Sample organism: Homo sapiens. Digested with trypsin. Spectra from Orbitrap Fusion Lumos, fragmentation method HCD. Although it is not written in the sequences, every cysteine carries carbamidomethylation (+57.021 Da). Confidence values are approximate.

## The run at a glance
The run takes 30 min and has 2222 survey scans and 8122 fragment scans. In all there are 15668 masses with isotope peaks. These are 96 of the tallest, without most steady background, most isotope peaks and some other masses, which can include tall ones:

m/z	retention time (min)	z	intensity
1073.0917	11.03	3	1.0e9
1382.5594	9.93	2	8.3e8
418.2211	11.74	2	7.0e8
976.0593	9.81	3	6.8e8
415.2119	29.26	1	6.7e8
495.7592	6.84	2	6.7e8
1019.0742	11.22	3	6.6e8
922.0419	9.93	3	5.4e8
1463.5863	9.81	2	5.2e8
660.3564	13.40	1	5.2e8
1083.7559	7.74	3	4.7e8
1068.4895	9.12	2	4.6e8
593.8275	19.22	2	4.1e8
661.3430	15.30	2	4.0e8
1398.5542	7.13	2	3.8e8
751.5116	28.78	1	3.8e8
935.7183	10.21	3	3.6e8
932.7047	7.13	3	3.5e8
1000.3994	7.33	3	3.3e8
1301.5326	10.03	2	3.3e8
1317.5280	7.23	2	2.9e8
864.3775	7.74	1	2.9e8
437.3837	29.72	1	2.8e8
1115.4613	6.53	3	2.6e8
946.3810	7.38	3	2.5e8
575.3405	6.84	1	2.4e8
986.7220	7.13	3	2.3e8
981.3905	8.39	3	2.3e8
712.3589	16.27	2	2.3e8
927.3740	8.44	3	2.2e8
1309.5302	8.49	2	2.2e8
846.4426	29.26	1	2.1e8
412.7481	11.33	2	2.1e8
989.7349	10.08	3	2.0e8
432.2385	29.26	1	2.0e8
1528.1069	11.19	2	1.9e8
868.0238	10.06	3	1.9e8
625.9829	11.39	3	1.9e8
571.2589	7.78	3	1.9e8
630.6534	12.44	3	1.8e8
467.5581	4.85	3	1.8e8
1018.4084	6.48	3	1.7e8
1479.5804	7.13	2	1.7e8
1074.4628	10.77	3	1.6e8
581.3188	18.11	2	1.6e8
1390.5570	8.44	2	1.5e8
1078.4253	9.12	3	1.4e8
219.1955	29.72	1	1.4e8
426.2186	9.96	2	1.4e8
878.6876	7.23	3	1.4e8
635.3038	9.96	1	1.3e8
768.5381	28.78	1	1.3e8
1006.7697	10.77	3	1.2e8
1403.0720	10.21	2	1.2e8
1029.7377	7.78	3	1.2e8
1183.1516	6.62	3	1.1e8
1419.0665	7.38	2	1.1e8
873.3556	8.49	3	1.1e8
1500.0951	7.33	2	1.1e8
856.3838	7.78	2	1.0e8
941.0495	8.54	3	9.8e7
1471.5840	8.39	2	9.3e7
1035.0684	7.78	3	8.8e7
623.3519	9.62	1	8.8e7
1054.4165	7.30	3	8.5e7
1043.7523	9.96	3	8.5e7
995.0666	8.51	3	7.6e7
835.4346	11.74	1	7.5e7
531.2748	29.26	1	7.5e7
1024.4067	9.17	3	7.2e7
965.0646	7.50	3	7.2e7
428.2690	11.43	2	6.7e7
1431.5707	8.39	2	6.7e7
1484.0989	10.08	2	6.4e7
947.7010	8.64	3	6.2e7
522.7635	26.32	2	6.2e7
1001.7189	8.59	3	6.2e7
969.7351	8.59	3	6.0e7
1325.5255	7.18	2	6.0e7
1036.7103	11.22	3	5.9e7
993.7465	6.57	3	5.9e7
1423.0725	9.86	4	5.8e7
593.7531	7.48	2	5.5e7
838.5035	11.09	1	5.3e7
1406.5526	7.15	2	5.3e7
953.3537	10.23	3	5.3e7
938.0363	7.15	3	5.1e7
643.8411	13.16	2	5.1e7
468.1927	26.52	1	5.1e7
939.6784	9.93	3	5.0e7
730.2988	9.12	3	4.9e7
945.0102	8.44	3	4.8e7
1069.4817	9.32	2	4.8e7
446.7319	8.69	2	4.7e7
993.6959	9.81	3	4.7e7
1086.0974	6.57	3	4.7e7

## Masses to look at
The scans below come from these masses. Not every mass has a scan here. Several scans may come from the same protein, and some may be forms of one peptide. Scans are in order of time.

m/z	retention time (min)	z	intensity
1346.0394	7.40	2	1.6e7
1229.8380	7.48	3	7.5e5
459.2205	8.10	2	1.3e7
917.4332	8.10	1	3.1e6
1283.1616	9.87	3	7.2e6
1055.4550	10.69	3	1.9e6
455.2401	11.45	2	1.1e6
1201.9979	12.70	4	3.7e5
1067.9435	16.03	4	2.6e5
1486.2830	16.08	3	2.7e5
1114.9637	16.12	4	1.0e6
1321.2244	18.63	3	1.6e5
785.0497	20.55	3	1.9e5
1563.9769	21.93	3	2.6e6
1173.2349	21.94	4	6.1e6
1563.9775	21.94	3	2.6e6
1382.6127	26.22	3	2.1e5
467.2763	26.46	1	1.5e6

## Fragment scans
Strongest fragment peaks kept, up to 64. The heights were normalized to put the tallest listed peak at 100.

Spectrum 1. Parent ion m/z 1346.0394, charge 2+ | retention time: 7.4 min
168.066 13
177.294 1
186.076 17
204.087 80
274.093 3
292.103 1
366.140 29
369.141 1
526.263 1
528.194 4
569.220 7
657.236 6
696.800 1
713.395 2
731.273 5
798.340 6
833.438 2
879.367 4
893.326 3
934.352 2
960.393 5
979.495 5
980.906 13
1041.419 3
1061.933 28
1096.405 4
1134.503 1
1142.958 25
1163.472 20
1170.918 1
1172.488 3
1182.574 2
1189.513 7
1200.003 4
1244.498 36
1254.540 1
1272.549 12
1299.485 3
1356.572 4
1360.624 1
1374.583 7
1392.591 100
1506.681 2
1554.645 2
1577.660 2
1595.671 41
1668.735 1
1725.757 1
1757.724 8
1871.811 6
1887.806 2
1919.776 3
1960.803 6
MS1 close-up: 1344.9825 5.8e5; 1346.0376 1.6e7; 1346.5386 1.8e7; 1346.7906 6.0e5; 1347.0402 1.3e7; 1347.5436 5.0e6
Explained peaks: no ion series assigned
Top candidate: not identified

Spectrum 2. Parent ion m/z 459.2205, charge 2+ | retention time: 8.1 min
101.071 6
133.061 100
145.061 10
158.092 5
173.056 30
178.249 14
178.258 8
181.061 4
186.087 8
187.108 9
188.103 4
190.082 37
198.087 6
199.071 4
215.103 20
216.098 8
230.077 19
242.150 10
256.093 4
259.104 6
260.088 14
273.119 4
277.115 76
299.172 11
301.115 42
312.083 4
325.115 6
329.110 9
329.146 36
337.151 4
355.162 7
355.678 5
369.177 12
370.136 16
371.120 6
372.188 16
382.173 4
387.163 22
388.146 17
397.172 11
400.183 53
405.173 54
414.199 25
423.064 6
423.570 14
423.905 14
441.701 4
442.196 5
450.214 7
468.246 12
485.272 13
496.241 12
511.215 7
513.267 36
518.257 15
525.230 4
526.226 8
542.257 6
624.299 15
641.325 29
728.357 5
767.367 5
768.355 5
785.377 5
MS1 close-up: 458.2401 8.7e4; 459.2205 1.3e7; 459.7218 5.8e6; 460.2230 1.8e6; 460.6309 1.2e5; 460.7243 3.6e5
Explained peaks: {"133.06": "y1+", "190.08": "y2+", "277.12": "y3+", "405.17": "y4+", "518.26": "y5+", "215.10": "b2+", "329.15": "b3+", "400.18": "b4+", "513.27": "b5+", "641.33": "b6+", "728.36": "b7+", "785.38": "b8+", "173.06": "y2-NH3+", "259.10": "y3-H2O+", "260.09": "y3-NH3+", "387.16": "y4-H2O+", "388.15": "y4-NH3+", "382.17": "b4-H2O+", "496.24": "b5-NH3+", "624.30": "b6-NH3+", "767.37": "b8-H2O+", "768.36": "b8-NH3+", "187.11": "a2+", "372.19": "a4+", "485.27": "a5+", "450.21": "p-H2O++", "145.06": "internal-SG", "158.09": "internal-NA-CO", "186.09": "internal-NA", "188.10": "internal-QS-CO", "198.09": "internal-QS-H2O", "216.10": "internal-QS", "230.08": "internal-DN", "242.15": "internal-LQ", "273.12": "internal-QSG", "299.17": "internal-NAL", "301.12": "internal-DNA", "414.20": "internal-DNAL", "101.07": "immonium Q"}
Top candidate: VDNALQSGN
Est. probability: 99%
Source protein: Immunoglobulin kappa light chain (P0DOX7) (or a close relative)

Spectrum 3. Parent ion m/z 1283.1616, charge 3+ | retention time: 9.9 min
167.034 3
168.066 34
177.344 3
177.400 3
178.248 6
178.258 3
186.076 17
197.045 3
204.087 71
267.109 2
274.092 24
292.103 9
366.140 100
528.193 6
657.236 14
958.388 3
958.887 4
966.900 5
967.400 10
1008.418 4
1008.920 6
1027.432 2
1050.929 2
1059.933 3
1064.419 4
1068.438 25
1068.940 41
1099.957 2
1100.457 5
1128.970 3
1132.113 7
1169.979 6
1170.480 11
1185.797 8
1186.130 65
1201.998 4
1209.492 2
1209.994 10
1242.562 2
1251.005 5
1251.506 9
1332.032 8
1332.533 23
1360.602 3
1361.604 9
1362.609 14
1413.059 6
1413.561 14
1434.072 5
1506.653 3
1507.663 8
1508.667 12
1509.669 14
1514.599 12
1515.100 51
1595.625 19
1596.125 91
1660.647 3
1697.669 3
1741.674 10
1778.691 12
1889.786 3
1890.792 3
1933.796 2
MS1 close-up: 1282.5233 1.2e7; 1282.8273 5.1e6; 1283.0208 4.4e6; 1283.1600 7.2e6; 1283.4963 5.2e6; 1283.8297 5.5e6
Explained peaks: no ion series assigned
Top candidate: no peptide assigned

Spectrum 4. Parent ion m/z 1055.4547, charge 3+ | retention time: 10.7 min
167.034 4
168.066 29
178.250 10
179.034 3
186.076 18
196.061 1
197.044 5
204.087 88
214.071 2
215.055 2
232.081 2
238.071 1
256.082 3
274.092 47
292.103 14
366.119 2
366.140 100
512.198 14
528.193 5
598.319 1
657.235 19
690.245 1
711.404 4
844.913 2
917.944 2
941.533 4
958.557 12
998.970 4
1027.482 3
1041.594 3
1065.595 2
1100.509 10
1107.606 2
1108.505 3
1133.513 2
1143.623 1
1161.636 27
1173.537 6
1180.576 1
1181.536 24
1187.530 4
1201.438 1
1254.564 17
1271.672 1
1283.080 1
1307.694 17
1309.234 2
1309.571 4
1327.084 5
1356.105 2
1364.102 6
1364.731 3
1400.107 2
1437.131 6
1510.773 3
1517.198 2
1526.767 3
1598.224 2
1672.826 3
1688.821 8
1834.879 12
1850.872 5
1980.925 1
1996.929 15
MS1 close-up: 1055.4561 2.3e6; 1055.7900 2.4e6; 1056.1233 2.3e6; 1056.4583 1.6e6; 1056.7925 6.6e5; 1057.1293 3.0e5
Explained peaks: {"598.32": "b6+", "711.40": "b7+", "168.07": "ox HexNAc-2H2O", "186.08": "ox HexNAc-H2O", "204.09": "ox HexNAc", "274.09": "ox NeuAc-H2O", "292.10": "ox NeuAc", "366.14": "ox HexHexNAc", "512.20": "ox HexHexNAcFuc", "528.19": "ox Hex2HexNAc", "657.24": "ox HexHexNAcNeuAc", "844.91": "Y4++", "958.56": "Y0+", "1161.64": "Y1+", "1307.69": "Y1+Fuc+", "1364.73": "Y2+", "1510.77": "Y2+Fuc+", "1526.77": "Y3+", "1688.82": "Y4+", "1850.87": "Y5+"}
Top candidate: TPLTANITK with an N-glycan of about 2206 Da, composition not settled
Est. probability: 90%
Source protein: Immunoglobulin alpha-2 heavy chain (P0DOX2) (or a close relative)

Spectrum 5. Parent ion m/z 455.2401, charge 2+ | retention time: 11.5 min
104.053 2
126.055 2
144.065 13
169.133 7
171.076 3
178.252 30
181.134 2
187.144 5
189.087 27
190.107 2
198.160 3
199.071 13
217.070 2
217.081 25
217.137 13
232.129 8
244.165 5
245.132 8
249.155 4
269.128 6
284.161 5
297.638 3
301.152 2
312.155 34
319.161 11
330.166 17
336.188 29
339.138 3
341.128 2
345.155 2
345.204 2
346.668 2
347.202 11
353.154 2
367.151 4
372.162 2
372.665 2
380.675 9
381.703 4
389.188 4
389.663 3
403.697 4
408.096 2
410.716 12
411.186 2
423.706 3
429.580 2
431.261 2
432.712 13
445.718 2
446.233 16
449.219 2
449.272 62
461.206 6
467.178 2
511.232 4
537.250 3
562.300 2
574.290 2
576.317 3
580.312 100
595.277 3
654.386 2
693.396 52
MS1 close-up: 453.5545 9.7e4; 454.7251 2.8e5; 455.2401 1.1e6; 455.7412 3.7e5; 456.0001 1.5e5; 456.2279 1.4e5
Explained peaks: no ion series assigned
Top candidate: not identified

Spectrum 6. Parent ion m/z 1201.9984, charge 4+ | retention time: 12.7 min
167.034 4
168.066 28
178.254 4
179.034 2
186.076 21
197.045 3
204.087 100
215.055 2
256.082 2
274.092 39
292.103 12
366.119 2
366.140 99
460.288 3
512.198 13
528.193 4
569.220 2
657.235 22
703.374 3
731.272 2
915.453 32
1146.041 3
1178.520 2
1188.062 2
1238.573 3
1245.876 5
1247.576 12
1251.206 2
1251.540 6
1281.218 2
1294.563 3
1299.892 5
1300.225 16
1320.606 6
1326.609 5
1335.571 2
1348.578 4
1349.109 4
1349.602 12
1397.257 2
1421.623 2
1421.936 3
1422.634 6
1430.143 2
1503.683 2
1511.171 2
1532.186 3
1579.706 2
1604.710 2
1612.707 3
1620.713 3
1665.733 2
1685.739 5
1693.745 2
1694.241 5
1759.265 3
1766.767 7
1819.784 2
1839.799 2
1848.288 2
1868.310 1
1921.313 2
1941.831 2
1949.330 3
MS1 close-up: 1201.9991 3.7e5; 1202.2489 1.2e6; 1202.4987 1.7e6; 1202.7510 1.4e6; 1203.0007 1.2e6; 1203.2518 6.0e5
Explained peaks: no ion series assigned
Top candidate: no peptide assigned

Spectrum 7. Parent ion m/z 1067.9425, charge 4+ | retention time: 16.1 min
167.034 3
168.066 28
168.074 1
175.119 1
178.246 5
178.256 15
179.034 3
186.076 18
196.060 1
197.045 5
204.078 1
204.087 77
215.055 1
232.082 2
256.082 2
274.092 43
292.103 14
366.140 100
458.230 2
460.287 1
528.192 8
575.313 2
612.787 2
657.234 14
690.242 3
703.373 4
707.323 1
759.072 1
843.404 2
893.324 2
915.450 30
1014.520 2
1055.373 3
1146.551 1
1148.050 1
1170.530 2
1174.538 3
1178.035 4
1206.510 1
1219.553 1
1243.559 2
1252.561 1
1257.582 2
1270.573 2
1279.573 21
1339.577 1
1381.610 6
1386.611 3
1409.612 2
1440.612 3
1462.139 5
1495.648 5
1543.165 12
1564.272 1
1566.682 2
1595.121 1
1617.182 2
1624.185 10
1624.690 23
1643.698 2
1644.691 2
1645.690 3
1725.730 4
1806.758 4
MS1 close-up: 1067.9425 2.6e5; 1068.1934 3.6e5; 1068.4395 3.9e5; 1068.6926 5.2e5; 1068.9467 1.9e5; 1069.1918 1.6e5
Explained peaks: {"175.12": "y1+", "460.29": "y4+", "575.31": "y5+", "703.37": "y6+", "915.45": "y8+", "458.23": "y8++", "1014.52": "y9+", "1174.54": "y10+", "1495.65": "y13+", "1566.68": "y14+", "1440.61": "b13+", "1257.58": "y11-CH4SO+", "843.40": "b8-NH3+", "168.07": "ox HexNAc-2H2O", "186.08": "ox HexNAc-H2O", "204.09": "ox HexNAc", "274.09": "ox NeuAc-H2O", "292.10": "ox NeuAc", "366.14": "ox HexHexNAc", "528.19": "ox Hex2HexNAc", "657.23": "ox HexHexNAcNeuAc", "1178.04": "Y0++", "1279.57": "Y1++", "1462.14": "Y3++", "1543.17": "Y4++", "1624.19": "Y5++", "1624.69": "Y5++ 13C"}
Top candidate: GLTFQQN(+1913.68)ASSM(+15.99)CVPDQDTAIR
Est. probability: 90%
Source protein: Immunoglobulin heavy constant mu (IGHM, P01871) (or a close relative)

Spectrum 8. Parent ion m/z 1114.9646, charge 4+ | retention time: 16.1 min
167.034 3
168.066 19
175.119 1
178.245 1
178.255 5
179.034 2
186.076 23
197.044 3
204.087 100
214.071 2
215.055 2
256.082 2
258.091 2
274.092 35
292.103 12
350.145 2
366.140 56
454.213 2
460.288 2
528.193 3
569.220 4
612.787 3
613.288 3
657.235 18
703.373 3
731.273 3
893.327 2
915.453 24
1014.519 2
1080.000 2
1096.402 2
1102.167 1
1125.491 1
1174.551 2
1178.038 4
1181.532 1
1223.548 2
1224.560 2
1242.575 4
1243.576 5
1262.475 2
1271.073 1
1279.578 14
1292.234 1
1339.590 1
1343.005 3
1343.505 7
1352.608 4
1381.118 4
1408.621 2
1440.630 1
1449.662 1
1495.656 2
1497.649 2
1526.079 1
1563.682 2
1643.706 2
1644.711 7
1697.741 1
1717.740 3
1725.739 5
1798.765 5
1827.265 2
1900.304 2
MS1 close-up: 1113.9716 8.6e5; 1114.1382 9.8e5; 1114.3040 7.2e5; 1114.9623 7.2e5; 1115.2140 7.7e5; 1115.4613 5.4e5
Explained peaks: {"175.12": "y1+", "460.29": "y4+", "703.37": "y6+", "915.45": "y8+", "1014.52": "y9+", "1174.55": "y10+", "1408.62": "y12+", "1495.66": "y13+", "1181.53": "b11+", "1440.63": "b13+", "168.07": "ox HexNAc-2H2O", "186.08": "ox HexNAc-H2O", "204.09": "ox HexNAc", "274.09": "ox NeuAc-H2O", "292.10": "ox NeuAc", "366.14": "ox HexHexNAc", "528.19": "ox Hex2HexNAc", "657.24": "ox HexHexNAcNeuAc", "1178.04": "Y0++", "1279.58": "Y1++", "1352.61": "Y1+Fuc++", "1381.12": "Y2++"}
Top candidate: GLTFQQN(+2100.76)ASSM(+15.99)CVPDQDTAIR selected as M+1
Est. probability: 90%
Source protein: Immunoglobulin heavy constant mu (IGHM, P01871) (or a close relative)

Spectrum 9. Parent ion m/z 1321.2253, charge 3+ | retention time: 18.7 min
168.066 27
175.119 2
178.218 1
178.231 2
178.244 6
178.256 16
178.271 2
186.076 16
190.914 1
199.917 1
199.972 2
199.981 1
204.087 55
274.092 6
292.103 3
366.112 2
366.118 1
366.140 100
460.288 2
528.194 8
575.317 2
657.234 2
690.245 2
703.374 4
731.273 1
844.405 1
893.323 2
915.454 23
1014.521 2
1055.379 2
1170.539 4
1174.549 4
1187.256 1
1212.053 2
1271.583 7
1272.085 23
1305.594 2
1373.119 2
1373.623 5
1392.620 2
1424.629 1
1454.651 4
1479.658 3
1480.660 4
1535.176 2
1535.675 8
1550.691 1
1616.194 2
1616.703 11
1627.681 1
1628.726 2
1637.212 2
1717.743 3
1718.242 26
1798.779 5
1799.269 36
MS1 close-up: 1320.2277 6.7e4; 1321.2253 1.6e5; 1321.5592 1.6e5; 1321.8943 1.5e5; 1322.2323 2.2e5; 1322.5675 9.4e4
Explained peaks: {"175.12": "y1+", "460.29": "y4+", "575.32": "y5+", "703.37": "y6+", "915.45": "y8+", "1014.52": "y9+", "1174.55": "y10+", "1305.59": "y11+", "1392.62": "y12+", "1479.66": "y13+", "1550.69": "y14+", "1424.63": "b13+", "168.07": "ox HexNAc-2H2O", "186.08": "ox HexNAc-H2O", "204.09": "ox HexNAc", "366.14": "ox HexHexNAc", "528.19": "ox Hex2HexNAc", "1271.58": "Y1++", "1373.12": "Y2++", "1535.18": "Y4++", "1616.19": "Y5++", "1373.62": "Y2++ 13C", "1480.66": "y13+ 13C"}
Top candidate: GLTFQQNASSMCVPDQDTAIR plus an N-glycan near 1623 Da; its composition is open
Est. probability: 90%
Source protein: Immunoglobulin heavy constant mu (IGHM, P01871) (or a close relative)

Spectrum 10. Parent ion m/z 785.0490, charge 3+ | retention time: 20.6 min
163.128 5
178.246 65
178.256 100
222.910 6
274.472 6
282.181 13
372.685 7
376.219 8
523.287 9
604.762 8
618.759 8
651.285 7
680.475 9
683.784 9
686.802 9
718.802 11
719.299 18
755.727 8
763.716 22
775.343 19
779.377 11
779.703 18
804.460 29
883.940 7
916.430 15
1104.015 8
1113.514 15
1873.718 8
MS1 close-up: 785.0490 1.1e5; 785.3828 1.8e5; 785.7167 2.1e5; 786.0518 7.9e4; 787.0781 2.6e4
Explained peaks: {"376.22": "y3+", "523.29": "y4+", "804.46": "y7+", "618.76": "b11++", "718.80": "b13++", "775.34": "b14++", "1104.02": "b20++", "763.72": "p-CH4SO+++", "779.38": "p-NH3+++", "282.18": "internal-ALP", "719.30": "b13++ 13C"}
Top candidate: KGDTFSCM(+15.99)VGHEALPLAFTQK
Est. probability: 35%
Other contenders: anything else (confidence 65%)
Source protein: Immunoglobulin heavy constant alpha 1 (IGHA1, P01876), if the peptide is right

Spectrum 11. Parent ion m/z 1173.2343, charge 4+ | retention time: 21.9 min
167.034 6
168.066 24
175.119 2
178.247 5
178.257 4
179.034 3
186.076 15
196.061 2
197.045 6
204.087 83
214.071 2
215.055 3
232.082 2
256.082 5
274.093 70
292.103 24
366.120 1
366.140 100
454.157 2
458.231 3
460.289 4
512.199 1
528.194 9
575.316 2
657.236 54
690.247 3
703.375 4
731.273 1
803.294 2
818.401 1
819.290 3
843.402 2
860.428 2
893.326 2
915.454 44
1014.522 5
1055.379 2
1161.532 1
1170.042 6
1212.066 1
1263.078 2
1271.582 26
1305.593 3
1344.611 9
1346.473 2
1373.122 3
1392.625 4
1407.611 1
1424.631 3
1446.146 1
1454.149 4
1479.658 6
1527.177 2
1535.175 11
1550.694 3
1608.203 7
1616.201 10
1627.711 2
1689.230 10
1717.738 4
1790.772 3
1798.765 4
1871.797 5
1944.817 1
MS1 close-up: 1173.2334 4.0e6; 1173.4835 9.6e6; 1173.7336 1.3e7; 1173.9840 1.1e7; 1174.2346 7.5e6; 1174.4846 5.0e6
Explained peaks: {"175.12": "y1+", "460.29": "y4+", "575.32": "y5+", "703.38": "y6+", "818.40": "y7+", "915.45": "y8+", "458.23": "y8++", "1014.52": "y9+", "1305.59": "y11+", "1392.63": "y12+", "1479.66": "y13+", "1550.69": "y14+", "860.43": "b8+", "1424.63": "b13+", "843.40": "b8-NH3+", "1407.61": "b13-NH3+", "168.07": "ox HexNAc-2H2O", "186.08": "ox HexNAc-H2O", "204.09": "ox HexNAc", "274.09": "ox NeuAc-H2O", "292.10": "ox NeuAc", "366.14": "ox HexHexNAc", "512.20": "ox HexHexNAcFuc", "528.19": "ox Hex2HexNAc", "657.24": "ox HexHexNAcNeuAc", "1170.04": "Y0++", "1271.58": "Y1++", "1344.61": "Y1+Fuc++", "1373.12": "Y2++", "1446.15": "Y2+Fuc++", "1454.15": "Y3++", "1535.18": "Y4++", "1616.20": "Y5++"}
Top candidate: GLTFQQN(+2350.83)ASSMCVPDQDTAIR
Est. probability: 90%
Source protein: Immunoglobulin heavy constant mu (IGHM, P01871) (or a close relative)

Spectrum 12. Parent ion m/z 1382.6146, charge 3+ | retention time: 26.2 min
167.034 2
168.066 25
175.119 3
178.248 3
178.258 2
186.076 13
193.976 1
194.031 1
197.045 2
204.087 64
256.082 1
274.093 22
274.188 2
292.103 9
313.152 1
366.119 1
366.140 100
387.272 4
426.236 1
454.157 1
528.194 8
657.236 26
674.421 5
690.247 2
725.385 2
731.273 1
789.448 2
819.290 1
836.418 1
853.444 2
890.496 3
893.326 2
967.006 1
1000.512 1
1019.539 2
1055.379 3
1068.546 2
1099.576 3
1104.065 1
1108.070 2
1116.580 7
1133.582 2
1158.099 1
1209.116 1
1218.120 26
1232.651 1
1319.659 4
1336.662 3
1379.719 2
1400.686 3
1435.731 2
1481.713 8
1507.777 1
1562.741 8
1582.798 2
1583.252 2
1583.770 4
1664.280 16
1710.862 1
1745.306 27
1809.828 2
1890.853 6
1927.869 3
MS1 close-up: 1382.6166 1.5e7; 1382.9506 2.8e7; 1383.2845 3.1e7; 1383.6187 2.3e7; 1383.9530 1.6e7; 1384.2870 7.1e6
Explained peaks: {"175.12": "y1+", "274.19": "y2+", "387.27": "y3+", "674.42": "y6+", "789.45": "y7+", "890.50": "y8+", "1019.54": "y9+", "1133.58": "y10+", "1232.65": "y11+", "1379.72": "y12+", "1507.78": "y13+", "967.01": "y17++", "725.39": "b7+", "853.44": "b8+", "1000.51": "b9+", "1099.58": "b10+", "836.42": "b8-NH3+", "168.07": "ox HexNAc-2H2O", "186.08": "ox HexNAc-H2O", "204.09": "ox HexNAc", "274.09": "ox NeuAc-H2O", "292.10": "ox NeuAc", "366.14": "ox HexHexNAc", "528.19": "ox Hex2HexNAc", "657.24": "ox HexHexNAcNeuAc", "1116.58": "Y0++", "1218.12": "Y1++", "1319.66": "Y2++", "1400.69": "Y3++", "1481.71": "Y4++", "1562.74": "Y5++", "313.15": "internal-PTN", "426.24": "internal-PTNL"}
Top candidate: LDAPTNLQFVN(+1913.68)ETDSTVLVR
Est. probability: 90%
Source protein: Fibronectin (FN1, P02751)

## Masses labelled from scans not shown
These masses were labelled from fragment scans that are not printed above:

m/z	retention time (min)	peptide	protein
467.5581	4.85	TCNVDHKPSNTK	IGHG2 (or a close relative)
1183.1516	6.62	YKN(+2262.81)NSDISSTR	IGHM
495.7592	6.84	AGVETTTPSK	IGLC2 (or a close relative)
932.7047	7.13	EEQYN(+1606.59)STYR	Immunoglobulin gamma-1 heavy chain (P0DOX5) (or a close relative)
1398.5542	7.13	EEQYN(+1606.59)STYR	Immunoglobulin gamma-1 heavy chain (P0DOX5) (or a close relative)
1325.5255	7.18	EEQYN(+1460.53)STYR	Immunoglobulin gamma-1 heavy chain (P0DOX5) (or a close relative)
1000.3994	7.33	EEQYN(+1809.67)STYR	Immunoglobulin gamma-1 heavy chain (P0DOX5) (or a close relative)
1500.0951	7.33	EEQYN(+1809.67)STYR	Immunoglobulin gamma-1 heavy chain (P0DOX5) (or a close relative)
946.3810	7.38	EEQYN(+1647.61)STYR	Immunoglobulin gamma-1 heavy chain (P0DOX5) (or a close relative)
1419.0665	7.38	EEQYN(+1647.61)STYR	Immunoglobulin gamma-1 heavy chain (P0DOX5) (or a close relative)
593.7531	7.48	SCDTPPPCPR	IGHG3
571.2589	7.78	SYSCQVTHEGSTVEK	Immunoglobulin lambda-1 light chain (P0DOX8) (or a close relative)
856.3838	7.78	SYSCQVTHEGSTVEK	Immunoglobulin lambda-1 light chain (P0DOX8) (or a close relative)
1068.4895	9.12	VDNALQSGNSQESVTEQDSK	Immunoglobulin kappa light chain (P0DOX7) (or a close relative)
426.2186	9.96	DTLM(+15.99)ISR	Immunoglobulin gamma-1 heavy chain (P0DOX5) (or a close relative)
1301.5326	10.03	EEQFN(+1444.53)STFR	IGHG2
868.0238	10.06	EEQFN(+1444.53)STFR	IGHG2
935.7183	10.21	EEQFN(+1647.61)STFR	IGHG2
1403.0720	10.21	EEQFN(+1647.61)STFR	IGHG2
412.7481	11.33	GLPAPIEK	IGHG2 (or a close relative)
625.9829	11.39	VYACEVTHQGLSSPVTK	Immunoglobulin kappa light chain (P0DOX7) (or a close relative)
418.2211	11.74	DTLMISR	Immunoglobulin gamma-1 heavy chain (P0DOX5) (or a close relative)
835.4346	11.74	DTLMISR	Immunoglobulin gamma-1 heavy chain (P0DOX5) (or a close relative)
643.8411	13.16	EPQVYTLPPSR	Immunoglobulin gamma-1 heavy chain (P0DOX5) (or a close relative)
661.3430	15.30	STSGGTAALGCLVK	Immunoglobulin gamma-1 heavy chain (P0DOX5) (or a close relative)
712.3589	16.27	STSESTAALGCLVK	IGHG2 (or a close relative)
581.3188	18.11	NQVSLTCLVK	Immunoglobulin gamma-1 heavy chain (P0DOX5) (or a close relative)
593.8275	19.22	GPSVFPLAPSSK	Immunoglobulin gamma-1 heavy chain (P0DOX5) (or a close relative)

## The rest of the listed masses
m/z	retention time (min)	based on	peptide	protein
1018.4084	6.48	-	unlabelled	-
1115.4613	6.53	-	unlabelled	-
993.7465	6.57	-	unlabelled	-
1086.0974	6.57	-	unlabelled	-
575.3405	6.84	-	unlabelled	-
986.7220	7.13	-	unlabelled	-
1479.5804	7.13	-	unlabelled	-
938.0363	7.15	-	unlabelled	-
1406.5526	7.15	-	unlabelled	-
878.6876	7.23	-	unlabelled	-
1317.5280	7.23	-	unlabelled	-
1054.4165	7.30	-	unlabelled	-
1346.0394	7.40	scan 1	unlabelled	-
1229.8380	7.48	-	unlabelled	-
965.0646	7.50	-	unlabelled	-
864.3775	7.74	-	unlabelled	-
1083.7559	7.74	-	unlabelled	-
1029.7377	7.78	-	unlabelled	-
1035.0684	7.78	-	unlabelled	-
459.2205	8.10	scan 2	VDNALQSGN	Immunoglobulin kappa light chain (P0DOX7) (or a close relative)
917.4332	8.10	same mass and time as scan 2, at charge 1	VDNALQSGN	Immunoglobulin kappa light chain (P0DOX7) (or a close relative)
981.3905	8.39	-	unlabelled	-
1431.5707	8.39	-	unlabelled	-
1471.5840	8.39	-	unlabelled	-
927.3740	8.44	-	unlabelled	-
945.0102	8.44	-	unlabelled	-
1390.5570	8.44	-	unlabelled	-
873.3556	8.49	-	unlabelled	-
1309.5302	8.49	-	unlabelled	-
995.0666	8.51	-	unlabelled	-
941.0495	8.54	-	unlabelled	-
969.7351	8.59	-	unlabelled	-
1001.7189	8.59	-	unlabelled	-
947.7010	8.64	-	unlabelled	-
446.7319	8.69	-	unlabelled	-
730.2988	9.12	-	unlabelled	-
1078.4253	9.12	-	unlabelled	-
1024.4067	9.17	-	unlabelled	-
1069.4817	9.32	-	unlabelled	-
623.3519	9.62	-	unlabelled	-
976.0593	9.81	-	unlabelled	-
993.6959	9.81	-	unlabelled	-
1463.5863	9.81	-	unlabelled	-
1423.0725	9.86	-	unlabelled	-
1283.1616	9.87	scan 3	unlabelled	-
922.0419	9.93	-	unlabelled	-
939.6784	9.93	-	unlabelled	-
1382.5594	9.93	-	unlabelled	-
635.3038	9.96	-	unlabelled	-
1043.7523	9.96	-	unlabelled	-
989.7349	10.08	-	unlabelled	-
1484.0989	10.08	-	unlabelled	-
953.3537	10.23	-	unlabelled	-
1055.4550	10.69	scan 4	TPLTANITK carrying about 2206 Da of N-glycan of unsettled composition	Immunoglobulin alpha-2 heavy chain (P0DOX2) (or a close relative)
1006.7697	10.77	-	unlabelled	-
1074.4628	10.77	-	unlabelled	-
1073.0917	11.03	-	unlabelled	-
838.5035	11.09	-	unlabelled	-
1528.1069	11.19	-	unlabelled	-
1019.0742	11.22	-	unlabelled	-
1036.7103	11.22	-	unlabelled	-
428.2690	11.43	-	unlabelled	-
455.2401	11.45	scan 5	unlabelled	-
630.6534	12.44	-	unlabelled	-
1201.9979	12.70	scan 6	unlabelled	-
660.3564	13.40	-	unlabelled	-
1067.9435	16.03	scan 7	GLTFQQN(+1913.68)ASSM(+15.99)CVPDQDTAIR	IGHM (or a close relative)
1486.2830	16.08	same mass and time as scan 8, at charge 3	GLTFQQN(+2100.76)ASSM(+15.99)CVPDQDTAIR selected as M+1	IGHM (or a close relative)
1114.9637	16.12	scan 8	GLTFQQN(+2100.76)ASSM(+15.99)CVPDQDTAIR selected as M+1	IGHM (or a close relative)
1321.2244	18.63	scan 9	GLTFQQNASSMCVPDQDTAIR carrying about 1623 Da of N-glycan of unsettled composition	IGHM (or a close relative)
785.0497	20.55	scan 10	KGDTFSCM(+15.99)VGHEALPLAFTQK (only a guess)	IGHA1, if the peptide is right
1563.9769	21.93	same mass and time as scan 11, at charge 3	GLTFQQN(+2350.83)ASSMCVPDQDTAIR	IGHM (or a close relative)
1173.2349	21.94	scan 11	GLTFQQN(+2350.83)ASSMCVPDQDTAIR	IGHM (or a close relative)
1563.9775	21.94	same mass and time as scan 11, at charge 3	GLTFQQN(+2350.83)ASSMCVPDQDTAIR	IGHM (or a close relative)
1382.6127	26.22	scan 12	LDAPTNLQFVN(+1913.68)ETDSTVLVR	FN1
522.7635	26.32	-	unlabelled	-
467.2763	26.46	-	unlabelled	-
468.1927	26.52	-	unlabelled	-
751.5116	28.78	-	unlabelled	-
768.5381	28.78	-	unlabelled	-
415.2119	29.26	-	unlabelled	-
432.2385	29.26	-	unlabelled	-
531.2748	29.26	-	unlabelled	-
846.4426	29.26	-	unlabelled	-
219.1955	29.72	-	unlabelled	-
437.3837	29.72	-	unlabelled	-